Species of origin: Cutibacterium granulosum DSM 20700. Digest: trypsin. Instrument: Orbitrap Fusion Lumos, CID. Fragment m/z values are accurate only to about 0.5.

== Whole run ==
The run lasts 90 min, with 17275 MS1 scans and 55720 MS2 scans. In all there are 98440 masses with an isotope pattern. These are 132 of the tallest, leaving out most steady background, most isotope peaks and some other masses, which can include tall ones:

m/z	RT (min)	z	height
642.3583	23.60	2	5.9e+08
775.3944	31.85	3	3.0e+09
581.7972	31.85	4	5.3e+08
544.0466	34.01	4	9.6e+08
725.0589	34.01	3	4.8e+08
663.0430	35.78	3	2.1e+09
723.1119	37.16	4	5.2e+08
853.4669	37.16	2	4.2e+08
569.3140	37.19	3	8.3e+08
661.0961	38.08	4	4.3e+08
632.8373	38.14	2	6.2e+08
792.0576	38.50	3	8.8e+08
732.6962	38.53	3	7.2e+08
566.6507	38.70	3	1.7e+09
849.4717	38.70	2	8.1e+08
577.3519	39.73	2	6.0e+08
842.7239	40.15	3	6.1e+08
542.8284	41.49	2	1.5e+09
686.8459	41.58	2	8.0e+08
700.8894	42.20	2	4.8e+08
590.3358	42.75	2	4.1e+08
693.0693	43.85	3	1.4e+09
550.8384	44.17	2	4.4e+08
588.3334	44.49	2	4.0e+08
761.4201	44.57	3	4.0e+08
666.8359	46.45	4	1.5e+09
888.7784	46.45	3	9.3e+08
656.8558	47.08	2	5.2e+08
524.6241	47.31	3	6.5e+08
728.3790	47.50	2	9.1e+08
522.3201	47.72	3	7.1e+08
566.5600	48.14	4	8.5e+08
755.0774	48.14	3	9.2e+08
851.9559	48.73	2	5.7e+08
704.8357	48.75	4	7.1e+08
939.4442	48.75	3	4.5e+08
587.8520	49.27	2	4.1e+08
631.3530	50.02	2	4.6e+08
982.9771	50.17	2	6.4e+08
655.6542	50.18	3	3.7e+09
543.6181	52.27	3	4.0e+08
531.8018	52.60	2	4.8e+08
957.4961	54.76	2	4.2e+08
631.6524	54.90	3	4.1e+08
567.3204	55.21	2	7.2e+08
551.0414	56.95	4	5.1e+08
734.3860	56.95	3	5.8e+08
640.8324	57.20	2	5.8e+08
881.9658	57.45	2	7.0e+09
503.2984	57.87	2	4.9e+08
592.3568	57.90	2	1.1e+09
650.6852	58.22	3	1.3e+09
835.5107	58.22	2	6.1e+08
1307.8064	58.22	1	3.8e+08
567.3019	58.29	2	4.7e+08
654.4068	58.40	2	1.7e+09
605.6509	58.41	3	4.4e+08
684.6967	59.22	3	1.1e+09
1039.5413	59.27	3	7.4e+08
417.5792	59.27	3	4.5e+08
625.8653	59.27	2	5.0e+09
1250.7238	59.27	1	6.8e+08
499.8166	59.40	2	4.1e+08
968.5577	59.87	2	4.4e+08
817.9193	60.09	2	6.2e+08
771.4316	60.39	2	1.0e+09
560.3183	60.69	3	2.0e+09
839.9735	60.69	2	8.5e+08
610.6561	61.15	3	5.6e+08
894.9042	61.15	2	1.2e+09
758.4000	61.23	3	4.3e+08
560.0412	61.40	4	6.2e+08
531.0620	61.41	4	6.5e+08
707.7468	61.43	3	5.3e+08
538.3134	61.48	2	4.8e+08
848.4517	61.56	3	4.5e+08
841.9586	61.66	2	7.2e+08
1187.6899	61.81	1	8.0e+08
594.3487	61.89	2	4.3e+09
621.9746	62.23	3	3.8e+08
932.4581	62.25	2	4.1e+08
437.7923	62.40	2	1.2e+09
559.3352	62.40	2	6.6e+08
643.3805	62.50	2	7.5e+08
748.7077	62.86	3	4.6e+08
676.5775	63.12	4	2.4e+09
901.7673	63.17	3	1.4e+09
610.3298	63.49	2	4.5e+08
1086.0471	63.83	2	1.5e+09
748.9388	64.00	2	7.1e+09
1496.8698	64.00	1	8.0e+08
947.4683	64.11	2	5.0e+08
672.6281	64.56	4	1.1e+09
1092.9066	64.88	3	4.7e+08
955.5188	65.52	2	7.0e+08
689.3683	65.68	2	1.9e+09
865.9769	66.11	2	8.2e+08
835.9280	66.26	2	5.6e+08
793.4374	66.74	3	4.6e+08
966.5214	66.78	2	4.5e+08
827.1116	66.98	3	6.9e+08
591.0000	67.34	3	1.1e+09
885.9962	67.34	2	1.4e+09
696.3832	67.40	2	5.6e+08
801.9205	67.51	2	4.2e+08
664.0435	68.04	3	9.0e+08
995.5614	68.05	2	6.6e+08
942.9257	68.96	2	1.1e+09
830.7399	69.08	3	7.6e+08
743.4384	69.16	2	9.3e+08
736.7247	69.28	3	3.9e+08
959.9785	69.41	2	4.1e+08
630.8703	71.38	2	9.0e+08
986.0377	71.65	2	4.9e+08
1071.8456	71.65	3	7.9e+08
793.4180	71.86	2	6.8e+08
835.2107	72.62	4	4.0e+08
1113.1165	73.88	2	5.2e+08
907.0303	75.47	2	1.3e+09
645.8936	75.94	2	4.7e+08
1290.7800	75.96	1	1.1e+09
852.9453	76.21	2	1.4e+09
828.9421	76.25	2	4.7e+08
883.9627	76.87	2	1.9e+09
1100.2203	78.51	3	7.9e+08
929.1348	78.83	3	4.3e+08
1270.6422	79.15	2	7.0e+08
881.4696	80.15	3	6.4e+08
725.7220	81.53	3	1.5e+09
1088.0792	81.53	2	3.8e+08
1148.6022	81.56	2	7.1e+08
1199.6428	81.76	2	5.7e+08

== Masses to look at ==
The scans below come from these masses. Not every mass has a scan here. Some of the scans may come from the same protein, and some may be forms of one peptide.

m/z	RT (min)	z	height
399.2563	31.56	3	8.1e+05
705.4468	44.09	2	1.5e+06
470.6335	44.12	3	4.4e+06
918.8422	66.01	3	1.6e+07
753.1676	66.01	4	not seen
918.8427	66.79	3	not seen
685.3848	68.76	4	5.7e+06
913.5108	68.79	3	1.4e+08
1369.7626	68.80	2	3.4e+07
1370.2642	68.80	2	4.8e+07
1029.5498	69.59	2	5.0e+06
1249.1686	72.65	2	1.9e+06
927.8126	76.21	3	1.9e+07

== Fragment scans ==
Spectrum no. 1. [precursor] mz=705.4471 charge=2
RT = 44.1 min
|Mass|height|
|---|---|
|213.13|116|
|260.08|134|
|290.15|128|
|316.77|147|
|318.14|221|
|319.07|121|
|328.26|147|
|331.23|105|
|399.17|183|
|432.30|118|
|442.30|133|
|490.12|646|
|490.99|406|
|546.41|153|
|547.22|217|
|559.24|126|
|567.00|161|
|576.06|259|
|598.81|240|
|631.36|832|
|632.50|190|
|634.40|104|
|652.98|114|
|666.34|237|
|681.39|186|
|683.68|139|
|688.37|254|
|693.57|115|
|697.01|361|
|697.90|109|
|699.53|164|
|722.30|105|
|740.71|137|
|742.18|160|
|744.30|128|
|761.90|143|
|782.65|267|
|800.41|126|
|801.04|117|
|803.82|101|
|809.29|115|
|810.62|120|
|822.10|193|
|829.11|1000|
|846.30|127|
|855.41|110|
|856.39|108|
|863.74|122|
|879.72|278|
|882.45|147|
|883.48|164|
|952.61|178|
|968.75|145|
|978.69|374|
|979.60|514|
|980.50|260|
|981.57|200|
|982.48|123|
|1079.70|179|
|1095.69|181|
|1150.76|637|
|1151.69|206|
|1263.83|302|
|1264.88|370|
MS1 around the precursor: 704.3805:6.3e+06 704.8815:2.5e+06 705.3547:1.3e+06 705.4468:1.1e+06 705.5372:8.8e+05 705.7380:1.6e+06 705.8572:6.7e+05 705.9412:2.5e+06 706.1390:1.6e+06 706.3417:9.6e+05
Peak assignments: 260.08 (y2 +IK); 331.23 (y3 +A); 699.53 (y7); 855.41 (y8 +R); 968.75 (y9 +I); 328.26 (b3 +TLI); 442.30 (b4 +N); 1079.70 (b10); 1150.76 (b11 +A); 1263.83 (b12 +I); 681.39 (y7-H2O); 693.57 (b6-H2O); 1151.69 (b11 M+1)
Potential peptides:
* TLINIRPVTAAIK - strong

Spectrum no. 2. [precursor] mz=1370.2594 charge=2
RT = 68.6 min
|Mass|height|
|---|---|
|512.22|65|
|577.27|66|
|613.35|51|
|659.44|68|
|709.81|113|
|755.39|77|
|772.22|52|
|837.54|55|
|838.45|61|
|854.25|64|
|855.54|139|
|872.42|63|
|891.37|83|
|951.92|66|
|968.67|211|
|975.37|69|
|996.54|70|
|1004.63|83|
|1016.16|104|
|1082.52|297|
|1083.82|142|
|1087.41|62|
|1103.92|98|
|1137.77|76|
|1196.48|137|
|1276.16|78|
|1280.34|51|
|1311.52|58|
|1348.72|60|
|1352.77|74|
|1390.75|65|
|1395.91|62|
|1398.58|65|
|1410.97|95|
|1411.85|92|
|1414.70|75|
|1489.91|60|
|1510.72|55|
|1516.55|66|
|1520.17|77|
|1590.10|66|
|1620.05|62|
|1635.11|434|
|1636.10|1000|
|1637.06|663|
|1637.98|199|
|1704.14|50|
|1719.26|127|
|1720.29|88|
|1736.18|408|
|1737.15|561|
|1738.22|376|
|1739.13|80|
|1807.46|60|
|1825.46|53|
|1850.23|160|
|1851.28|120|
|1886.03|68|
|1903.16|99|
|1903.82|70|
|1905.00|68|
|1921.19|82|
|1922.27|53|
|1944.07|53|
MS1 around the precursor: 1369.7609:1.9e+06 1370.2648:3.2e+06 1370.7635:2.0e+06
Peak assignments: 855.54 (y8); 968.67 (y9 +I); 1083.82 (y10 +N(+0.98)); 1410.97 (y13 +TLI); 1636.10 (y15 +PQ); 1737.15 (y16 +T); 1850.23 (y17 +I); 1921.19 (y18 +A); 1082.52 (y20(2+) +IE); 577.27 (b5); 837.54 (y8-H2O); 1903.16 (y18-H2O); 872.42 (b8-H2O); 1411.85 (y13 M+1); 1637.06 (y15 M+1); 1738.22 (y16 M+1); 1851.28 (y17 M+1); 1922.27 (y18 M+1)
Potential peptides:
* MTTQDIEAITPQTLIN(+0.98)IRPVTAAIK - strong

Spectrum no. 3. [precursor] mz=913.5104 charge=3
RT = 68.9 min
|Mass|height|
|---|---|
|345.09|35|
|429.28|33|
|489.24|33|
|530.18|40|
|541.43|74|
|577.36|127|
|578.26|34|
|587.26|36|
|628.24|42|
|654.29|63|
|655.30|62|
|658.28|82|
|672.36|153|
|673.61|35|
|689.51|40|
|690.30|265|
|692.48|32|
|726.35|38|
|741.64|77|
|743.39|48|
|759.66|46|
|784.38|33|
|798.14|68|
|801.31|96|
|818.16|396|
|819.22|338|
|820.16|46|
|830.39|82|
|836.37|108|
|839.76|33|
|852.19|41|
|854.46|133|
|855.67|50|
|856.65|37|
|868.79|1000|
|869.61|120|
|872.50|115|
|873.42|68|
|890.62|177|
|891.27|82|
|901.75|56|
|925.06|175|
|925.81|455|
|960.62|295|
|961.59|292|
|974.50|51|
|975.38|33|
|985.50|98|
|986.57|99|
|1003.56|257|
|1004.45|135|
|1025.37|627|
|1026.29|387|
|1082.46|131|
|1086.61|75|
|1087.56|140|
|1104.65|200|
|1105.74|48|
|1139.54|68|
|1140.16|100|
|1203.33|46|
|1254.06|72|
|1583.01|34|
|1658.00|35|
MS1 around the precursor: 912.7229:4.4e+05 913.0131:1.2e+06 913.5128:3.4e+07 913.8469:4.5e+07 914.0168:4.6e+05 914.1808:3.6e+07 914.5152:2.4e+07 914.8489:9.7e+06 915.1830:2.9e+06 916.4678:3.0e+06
Peak assignments: 818.16 (y15(2+)); 868.79 (y16(2+) +T); 925.06 (y17(2+) +I); 960.62 (y18(2+) +A); 1025.37 (y19(2+) +E); 1139.54 (y21(2+) +DI); 1203.33 (y22(2+) +Q); 1254.06 (y23(2+) +T); 836.37 (y23(3+)); 577.36 (b5); 690.30 (b6 +I); 890.62 (b8 +EA); 1003.56 (b9 +I); 1104.65 (b10 +T); 830.39 (y23-H2O(3+)); 672.36 (b6-H2O); 801.31 (b7-H2O); 872.50 (b8-H2O); 985.50 (b9-H2O); 986.57 (b9-NH3); 1086.61 (b10-H2O); 1087.56 (b10-NH3); 578.26 (b5 M+1); 1004.45 (b9 M+1); 1105.74 (b10 M+1)
Potential peptides:
* MTTQDIEAITPQTLINIRPVTAAIK - very strong

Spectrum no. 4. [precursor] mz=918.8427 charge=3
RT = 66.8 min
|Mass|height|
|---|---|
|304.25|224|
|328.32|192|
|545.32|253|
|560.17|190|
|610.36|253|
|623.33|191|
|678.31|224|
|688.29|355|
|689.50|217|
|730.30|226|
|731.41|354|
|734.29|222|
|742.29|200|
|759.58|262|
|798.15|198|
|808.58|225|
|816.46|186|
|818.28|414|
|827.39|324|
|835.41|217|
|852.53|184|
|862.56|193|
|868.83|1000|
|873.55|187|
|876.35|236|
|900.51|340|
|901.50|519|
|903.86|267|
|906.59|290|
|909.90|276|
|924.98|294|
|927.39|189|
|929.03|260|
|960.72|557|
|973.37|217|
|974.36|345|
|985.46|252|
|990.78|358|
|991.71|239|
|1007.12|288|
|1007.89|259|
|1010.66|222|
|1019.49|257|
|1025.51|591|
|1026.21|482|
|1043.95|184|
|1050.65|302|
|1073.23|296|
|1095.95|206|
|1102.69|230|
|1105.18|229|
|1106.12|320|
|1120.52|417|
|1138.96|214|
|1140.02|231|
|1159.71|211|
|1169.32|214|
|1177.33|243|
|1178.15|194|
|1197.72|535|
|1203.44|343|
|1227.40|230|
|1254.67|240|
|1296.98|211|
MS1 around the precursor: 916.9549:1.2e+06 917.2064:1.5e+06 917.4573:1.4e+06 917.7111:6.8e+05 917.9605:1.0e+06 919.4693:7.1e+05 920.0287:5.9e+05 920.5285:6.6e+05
Compared with scan 3, this peptide measures about 16.00 Da heavier. The peaks in common include scan 3's y15(2+), y16(2+), y17(2+), y18(2+), y19(2+) and y22(2+). Shifted by that mass: that scan's b9 to 1019.49, b10 to 1120.52.
Peak assignments: 818.28 (y15(2+)); 868.83 (y16(2+) +T); 924.98 (y17(2+) +I); 960.72 (y18(2+) +A); 1025.51 (y19(2+) +E); 1203.44 (y22(2+) +QDI); 835.41 (b7); 1019.49 (b9 +AI); 1120.52 (b10 +T); 1177.33 (b21(2+)); 688.29 (b6-H2O)
Potential peptides:
* M(+15.99)TTQDIEAITPQTLINIRPVTAAIK - strong

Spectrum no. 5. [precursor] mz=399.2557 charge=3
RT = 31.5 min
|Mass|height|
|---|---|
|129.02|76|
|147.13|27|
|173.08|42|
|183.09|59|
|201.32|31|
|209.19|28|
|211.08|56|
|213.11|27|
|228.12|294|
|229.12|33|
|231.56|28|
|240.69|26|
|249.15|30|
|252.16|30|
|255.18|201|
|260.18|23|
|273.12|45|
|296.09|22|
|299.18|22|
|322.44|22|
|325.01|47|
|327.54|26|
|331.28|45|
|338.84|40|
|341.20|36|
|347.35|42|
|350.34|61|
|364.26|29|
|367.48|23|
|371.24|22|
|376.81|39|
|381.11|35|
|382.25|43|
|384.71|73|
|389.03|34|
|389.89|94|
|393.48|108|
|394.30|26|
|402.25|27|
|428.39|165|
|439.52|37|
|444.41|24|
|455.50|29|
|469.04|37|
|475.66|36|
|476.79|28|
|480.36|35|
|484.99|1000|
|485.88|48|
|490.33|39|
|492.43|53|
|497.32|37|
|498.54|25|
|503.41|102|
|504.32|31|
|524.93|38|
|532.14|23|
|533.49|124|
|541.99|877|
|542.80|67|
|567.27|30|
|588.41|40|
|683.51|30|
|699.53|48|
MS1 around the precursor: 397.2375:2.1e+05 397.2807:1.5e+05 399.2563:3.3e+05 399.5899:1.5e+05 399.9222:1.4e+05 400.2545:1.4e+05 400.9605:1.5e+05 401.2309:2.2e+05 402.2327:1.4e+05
Relative to scan 1, this peptide measures about 214.13 Da lighter. Shared peaks include scan 1's y2, y3 and y7. Shifted by that mass: scan 1's b4 to 228.12 (b2 here).
Peak assignments: 147.13 (y1 +K); 260.18 (y2 +I); 331.28 (y3 +A); 402.25 (y4 +A); 503.41 (y5 +T); 699.53 (y7 +PV); 428.39 (y8(2+) +R); 484.99 (y9(2+) +I); 541.99 (y10(2+) +N); 228.12 (b2 +IN); 497.32 (b4 +IR); 393.48 (precursor-H2O(3+)); 504.32 (y5 M+1)
Potential peptides:
* INIRPVTAAIK - very strong

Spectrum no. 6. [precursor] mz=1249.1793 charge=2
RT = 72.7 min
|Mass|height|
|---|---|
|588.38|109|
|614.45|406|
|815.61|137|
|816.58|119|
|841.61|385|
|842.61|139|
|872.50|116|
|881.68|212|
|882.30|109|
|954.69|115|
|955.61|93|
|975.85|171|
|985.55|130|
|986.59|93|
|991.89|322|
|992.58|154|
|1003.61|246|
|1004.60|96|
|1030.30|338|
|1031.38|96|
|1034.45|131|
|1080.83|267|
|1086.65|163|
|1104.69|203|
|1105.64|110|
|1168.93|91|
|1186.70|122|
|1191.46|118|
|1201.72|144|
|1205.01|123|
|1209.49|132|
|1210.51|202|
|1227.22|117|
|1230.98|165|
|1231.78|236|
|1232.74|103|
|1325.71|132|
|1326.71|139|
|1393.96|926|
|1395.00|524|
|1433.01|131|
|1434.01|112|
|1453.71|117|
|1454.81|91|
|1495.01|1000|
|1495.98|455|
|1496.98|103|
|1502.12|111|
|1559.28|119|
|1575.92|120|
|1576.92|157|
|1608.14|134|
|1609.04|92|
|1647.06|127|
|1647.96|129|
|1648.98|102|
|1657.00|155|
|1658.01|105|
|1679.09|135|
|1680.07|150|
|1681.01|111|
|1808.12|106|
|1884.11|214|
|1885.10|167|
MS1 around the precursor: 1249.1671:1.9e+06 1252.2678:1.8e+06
Compared with scan 2, the neutral mass is about 242.16 Da lighter. Shifted by that mass: scan 2's y10 to 841.61 (y8 here), y13 to 1168.93 (y11 here), y15 to 1393.96 (y13 here), y16 to 1495.01 (y14 here), y17 to 1608.14 (y15 here).
Peak assignments: 614.45 (y6); 841.61 (y8 +NI); 954.69 (y9 +I); 1168.93 (y11 +TL); 1393.96 (y13 +PQ); 1495.01 (y14 +T); 1608.14 (y15 +I); 1679.09 (y16 +A); 1808.12 (y17 +E); 1003.61 (b9); 1104.69 (b10 +T); 1201.72 (b11 +P); 1657.00 (b15); 1884.11 (b17 +NI); 872.50 (b8-H2O); 985.55 (b9-H2O); 1086.65 (b10-H2O); 842.61 (y8 M+1); 1004.60 (b9 M+1); 1105.64 (b10 M+1); 1395.00 (y13 M+1); 1495.98 (y14 M+1); 1609.04 (y15 M+1); 1658.01 (b15 M+1); 1680.07 (y16 M+1); 1885.10 (b17 M+1)
Potential peptides:
* MTTQDIEAITPQTLINIRPVTAA - very strong

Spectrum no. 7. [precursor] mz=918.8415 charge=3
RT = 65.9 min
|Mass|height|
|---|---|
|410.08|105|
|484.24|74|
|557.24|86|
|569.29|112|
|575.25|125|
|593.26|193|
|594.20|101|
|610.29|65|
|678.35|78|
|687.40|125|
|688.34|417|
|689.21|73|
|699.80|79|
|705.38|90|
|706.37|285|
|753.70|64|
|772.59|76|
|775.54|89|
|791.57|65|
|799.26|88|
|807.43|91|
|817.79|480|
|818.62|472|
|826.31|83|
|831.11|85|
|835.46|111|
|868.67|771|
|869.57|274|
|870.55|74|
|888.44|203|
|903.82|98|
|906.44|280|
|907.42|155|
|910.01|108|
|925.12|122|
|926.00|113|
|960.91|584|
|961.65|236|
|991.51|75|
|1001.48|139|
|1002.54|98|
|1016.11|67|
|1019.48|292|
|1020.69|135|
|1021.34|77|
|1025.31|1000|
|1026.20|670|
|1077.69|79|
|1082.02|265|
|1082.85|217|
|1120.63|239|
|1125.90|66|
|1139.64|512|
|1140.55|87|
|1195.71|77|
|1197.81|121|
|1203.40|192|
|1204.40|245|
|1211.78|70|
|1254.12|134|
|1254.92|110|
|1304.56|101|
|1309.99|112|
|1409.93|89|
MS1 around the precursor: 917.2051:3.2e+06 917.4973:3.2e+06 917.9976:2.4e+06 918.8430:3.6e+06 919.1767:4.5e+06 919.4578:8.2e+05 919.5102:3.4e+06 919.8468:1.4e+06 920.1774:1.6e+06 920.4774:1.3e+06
Same precursor as scan 4. The peaks in common include scan 4's b9, b10, y15(2+), y16(2+), y17(2+), y18(2+), y19(2+) and y22(2+).
Peak assignments: 1195.71 (y11); 1409.93 (y13 +TL); 705.38 (y13(2+)); 817.79 (y15(2+) +PQ); 868.67 (y16(2+) +T); 925.12 (y17(2+) +I); 960.91 (y18(2+) +A); 1025.31 (y19(2+) +E); 1082.02 (y20(2+) +I); 1139.64 (y21(2+) +D); 1203.40 (y22(2+) +Q); 1254.12 (y23(2+) +T); 593.26 (b5); 706.37 (b6 +I); 835.46 (b7 +E); 906.44 (b8 +A); 1019.48 (b9 +I); 1120.63 (b10 +T); 1016.11 (y19-H2O(2+)); 575.25 (b5-H2O); 688.34 (b6-H2O); 888.44 (b8-H2O); 1001.48 (b9-H2O); 678.35 (a6); 807.43 (a7); 991.51 (a9); 1304.56 (y24(2+) or b24(2+)); 594.20 (b5 M+1); 689.21 (b6-H2O M+1); 907.42 (b8 M+1); 1002.54 (b9-H2O M+1)
Potential peptides:
* M(+15.99)TTQDIEAITPQTLINIRPVTAAIK - very strong

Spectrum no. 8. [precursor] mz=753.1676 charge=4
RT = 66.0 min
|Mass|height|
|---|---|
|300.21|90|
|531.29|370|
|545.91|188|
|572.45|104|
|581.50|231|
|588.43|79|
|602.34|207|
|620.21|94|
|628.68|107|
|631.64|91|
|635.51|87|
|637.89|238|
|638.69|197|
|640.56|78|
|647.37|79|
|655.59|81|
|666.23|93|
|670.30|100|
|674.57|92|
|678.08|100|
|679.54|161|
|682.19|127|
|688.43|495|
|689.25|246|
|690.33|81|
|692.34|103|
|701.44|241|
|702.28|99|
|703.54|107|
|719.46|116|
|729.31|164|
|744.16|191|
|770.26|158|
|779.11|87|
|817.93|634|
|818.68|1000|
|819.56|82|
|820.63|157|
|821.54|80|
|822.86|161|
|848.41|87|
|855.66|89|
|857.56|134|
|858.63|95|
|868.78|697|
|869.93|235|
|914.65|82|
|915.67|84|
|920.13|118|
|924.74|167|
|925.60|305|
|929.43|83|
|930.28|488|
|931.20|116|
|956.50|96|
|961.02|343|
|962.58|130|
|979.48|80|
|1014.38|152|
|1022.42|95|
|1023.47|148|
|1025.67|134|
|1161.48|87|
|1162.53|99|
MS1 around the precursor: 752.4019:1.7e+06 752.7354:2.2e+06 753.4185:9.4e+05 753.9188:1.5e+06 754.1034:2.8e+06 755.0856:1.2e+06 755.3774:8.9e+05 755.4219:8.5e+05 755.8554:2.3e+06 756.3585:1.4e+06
Compared with scan 3, the neutral mass is about 271.13 Da heavier. Shared peaks include scan 3's y15(2+), y16(2+) and y18(2+). Shifted by that mass: scan 3's b5 to 848.41 (b7 here), b8 to 1161.48 (b10 here).
Peak assignments: 602.34 (y6); 855.66 (y8 +RP); 817.93 (y15(2+)); 868.78 (y16(2+) +T); 961.02 (y18(2+) +AI); 848.41 (b7); 1161.48 (b10 +IEA); 581.50 (b10(2+)); 637.89 (b11(2+) +I); 688.43 (b12(2+) +T); 588.43 (b5-NH3); 545.91 (b9(2+) or y15(3+))
Potential peptides:
* DRMTTQDIEAITPQTLINIRPVTAAIK - strong

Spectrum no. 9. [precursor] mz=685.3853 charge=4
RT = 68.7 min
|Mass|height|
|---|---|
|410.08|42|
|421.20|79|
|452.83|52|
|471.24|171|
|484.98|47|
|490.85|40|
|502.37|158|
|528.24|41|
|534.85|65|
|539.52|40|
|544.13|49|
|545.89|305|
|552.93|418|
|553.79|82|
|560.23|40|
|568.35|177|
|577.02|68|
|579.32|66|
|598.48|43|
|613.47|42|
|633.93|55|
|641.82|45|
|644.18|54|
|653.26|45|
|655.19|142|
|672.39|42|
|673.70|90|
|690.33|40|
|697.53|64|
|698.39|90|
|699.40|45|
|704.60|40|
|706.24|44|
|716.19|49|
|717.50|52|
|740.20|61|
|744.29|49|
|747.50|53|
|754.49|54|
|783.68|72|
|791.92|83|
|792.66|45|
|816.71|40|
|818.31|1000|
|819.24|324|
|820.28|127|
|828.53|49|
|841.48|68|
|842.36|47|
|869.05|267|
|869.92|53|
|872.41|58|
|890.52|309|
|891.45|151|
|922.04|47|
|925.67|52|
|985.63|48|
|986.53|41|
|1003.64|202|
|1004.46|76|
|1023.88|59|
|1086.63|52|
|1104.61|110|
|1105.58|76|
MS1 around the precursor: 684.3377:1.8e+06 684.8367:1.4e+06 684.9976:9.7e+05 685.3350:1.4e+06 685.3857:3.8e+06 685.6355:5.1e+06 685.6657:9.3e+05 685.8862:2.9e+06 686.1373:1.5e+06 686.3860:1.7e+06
Same neutral mass as scan 3, in a different charge state and at about the same time. Shared peaks include that scan's b6, b8, b9, b10 and y15(2+).
Peak assignments: 655.19 (y12(2+)); 818.31 (y15(2+) +PQT); 545.89 (y15(3+)); 690.33 (b6); 890.52 (b8 +EA); 1003.64 (b9 +I); 502.37 (b9(2+)); 1104.61 (b10 +T); 552.93 (b10(2+)); 672.39 (b6-H2O); 872.41 (b8-H2O); 1086.63 (b10-H2O); 891.45 (b8 M+1); 1004.46 (b9 M+1); 1105.58 (b10 M+1)
Potential peptides:
* MTTQDIEAITPQTLINIRPVTAAIK - strong

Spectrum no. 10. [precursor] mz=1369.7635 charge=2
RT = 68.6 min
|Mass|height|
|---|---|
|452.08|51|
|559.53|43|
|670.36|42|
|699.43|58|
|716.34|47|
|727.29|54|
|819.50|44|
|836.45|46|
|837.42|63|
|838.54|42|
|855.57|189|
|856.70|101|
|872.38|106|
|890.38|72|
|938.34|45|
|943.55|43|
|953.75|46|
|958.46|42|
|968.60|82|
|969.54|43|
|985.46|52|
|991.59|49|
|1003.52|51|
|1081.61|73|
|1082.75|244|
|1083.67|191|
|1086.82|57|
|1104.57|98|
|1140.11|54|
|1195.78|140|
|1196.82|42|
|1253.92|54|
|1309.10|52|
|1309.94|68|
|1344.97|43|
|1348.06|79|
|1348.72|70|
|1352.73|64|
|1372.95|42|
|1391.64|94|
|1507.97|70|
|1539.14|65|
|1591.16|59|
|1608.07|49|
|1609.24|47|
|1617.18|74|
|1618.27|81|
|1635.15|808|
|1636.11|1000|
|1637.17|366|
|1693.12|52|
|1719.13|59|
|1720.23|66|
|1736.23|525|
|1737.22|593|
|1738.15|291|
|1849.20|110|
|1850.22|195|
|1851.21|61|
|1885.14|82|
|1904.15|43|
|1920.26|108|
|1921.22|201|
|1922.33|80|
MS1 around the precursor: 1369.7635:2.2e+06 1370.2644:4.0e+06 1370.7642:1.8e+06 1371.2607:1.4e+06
The same neutral mass as scan 9, in a different charge state and at about the same time. The peaks in common include scan 9's b8, b9 and b10.
Peak assignments: 699.43 (y7); 855.57 (y8 +R); 968.60 (y9 +I); 1082.75 (y10 +N); 1195.78 (y11 +I); 1635.15 (y15); 1736.23 (y16 +T); 1849.20 (y17 +I); 1920.26 (y18 +A); 1081.61 (y20(2+) +IE); 1253.92 (y23(2+) +TQD); 819.50 (b7); 890.38 (b8 +A); 1003.52 (b9 +I); 1104.57 (b10 +T); 1617.18 (y15-H2O); 1719.13 (y16-NH3); 872.38 (b8-H2O); 985.46 (b9-H2O); 856.70 (y8 M+1); 969.54 (y9 M+1); 1083.67 (y10 M+1); 1196.82 (y11 M+1); 1618.27 (y15-H2O M+1); 1636.11 (y15 M+1); 1720.23 (y16-NH3 M+1); 1737.22 (y16 M+1)
Potential peptides:
* MTTQDIEAITPQTLINIRPVTAAIK - very strong

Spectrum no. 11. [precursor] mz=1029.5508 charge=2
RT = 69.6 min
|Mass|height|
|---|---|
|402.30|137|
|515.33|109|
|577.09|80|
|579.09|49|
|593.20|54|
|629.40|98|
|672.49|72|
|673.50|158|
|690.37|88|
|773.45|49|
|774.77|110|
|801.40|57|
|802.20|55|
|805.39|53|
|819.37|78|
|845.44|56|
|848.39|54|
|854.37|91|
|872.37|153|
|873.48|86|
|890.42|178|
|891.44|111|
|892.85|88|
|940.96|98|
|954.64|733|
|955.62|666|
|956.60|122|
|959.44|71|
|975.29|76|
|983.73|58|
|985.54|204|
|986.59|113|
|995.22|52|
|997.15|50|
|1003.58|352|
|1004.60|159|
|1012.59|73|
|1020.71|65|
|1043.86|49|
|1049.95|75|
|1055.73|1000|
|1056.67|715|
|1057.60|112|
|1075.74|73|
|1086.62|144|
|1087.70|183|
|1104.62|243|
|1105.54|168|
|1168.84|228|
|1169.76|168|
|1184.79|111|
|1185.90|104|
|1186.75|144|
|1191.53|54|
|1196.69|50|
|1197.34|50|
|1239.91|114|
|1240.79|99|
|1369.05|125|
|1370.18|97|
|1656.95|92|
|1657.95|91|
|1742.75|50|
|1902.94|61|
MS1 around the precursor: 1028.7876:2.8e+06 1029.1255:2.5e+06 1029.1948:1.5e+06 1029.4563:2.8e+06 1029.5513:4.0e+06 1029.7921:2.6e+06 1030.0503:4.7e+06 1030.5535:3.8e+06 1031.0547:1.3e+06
Compared with scan 6, the neutral mass is about 439.26 Da lighter. Shared peaks include that scan's b9, b10 and b15. Moved by the same mass: that scan's y8 to 402.30 (y3 here), y9 to 515.33 (y4 here), y13 to 954.64 (y8 here), y14 to 1055.73 (y9 here), y15 to 1168.84 (y10 here).
Peak assignments: 402.30 (y3 +NIR); 515.33 (y4 +I); 954.64 (y8); 1055.73 (y9 +T); 1168.84 (y10 +I); 1239.91 (y11 +A); 1369.05 (y12 +E); 690.37 (b6); 819.37 (b7 +E); 890.42 (b8 +A); 1003.58 (b9 +I); 1104.62 (b10 +T); 1656.95 (b15); 672.49 (b6-H2O); 673.50 (b6-NH3); 801.40 (b7-H2O); 872.37 (b8-H2O); 985.54 (b9-H2O); 1086.62 (b10-H2O); 1020.71 (precursor-H2O(2+)); 891.44 (b8 M+1); 986.59 (b9-H2O M+1); 1004.60 (b9 M+1); 1056.67 (y9 M+1); 1105.54 (b10 M+1); 1169.76 (y10 M+1); 1240.79 (y11 M+1); 1370.18 (y12 M+1); 1657.95 (b15 M+1)
Potential peptides:
* MTTQDIEAITPQTLINIR - strong

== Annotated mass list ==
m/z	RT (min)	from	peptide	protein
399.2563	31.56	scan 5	INIRPVTAAIK	rpoB
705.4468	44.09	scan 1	TLINIRPVTAAIK	rpoB
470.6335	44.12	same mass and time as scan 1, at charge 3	TLINIRPVTAAIK	rpoB
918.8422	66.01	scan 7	M(+15.99)TTQDIEAITPQTLINIRPVTAAIK	rpoB
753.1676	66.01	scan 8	DRMTTQDIEAITPQTLINIRPVTAAIK	rpoB
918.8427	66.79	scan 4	M(+15.99)TTQDIEAITPQTLINIRPVTAAIK	rpoB
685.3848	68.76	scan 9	MTTQDIEAITPQTLINIRPVTAAIK	rpoB
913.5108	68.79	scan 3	MTTQDIEAITPQTLINIRPVTAAIK	rpoB
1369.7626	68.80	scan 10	MTTQDIEAITPQTLINIRPVTAAIK	rpoB
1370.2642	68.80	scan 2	MTTQDIEAITPQTLIN(+0.98)IRPVTAAIK	rpoB
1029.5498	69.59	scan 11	MTTQDIEAITPQTLINIR	rpoB
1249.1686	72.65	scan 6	MTTQDIEAITPQTLINIRPVTAA	rpoB
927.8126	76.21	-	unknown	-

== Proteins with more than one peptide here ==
- Scans 1, 2, 3, 4, 5, 6, 7, 8, 9, 10 and 11: 6 peptides of DNA-directed RNA polymerase subunit beta (rpoB, A0A9X5LVX0). These scans cover residues 388-414 of its 1160 residues.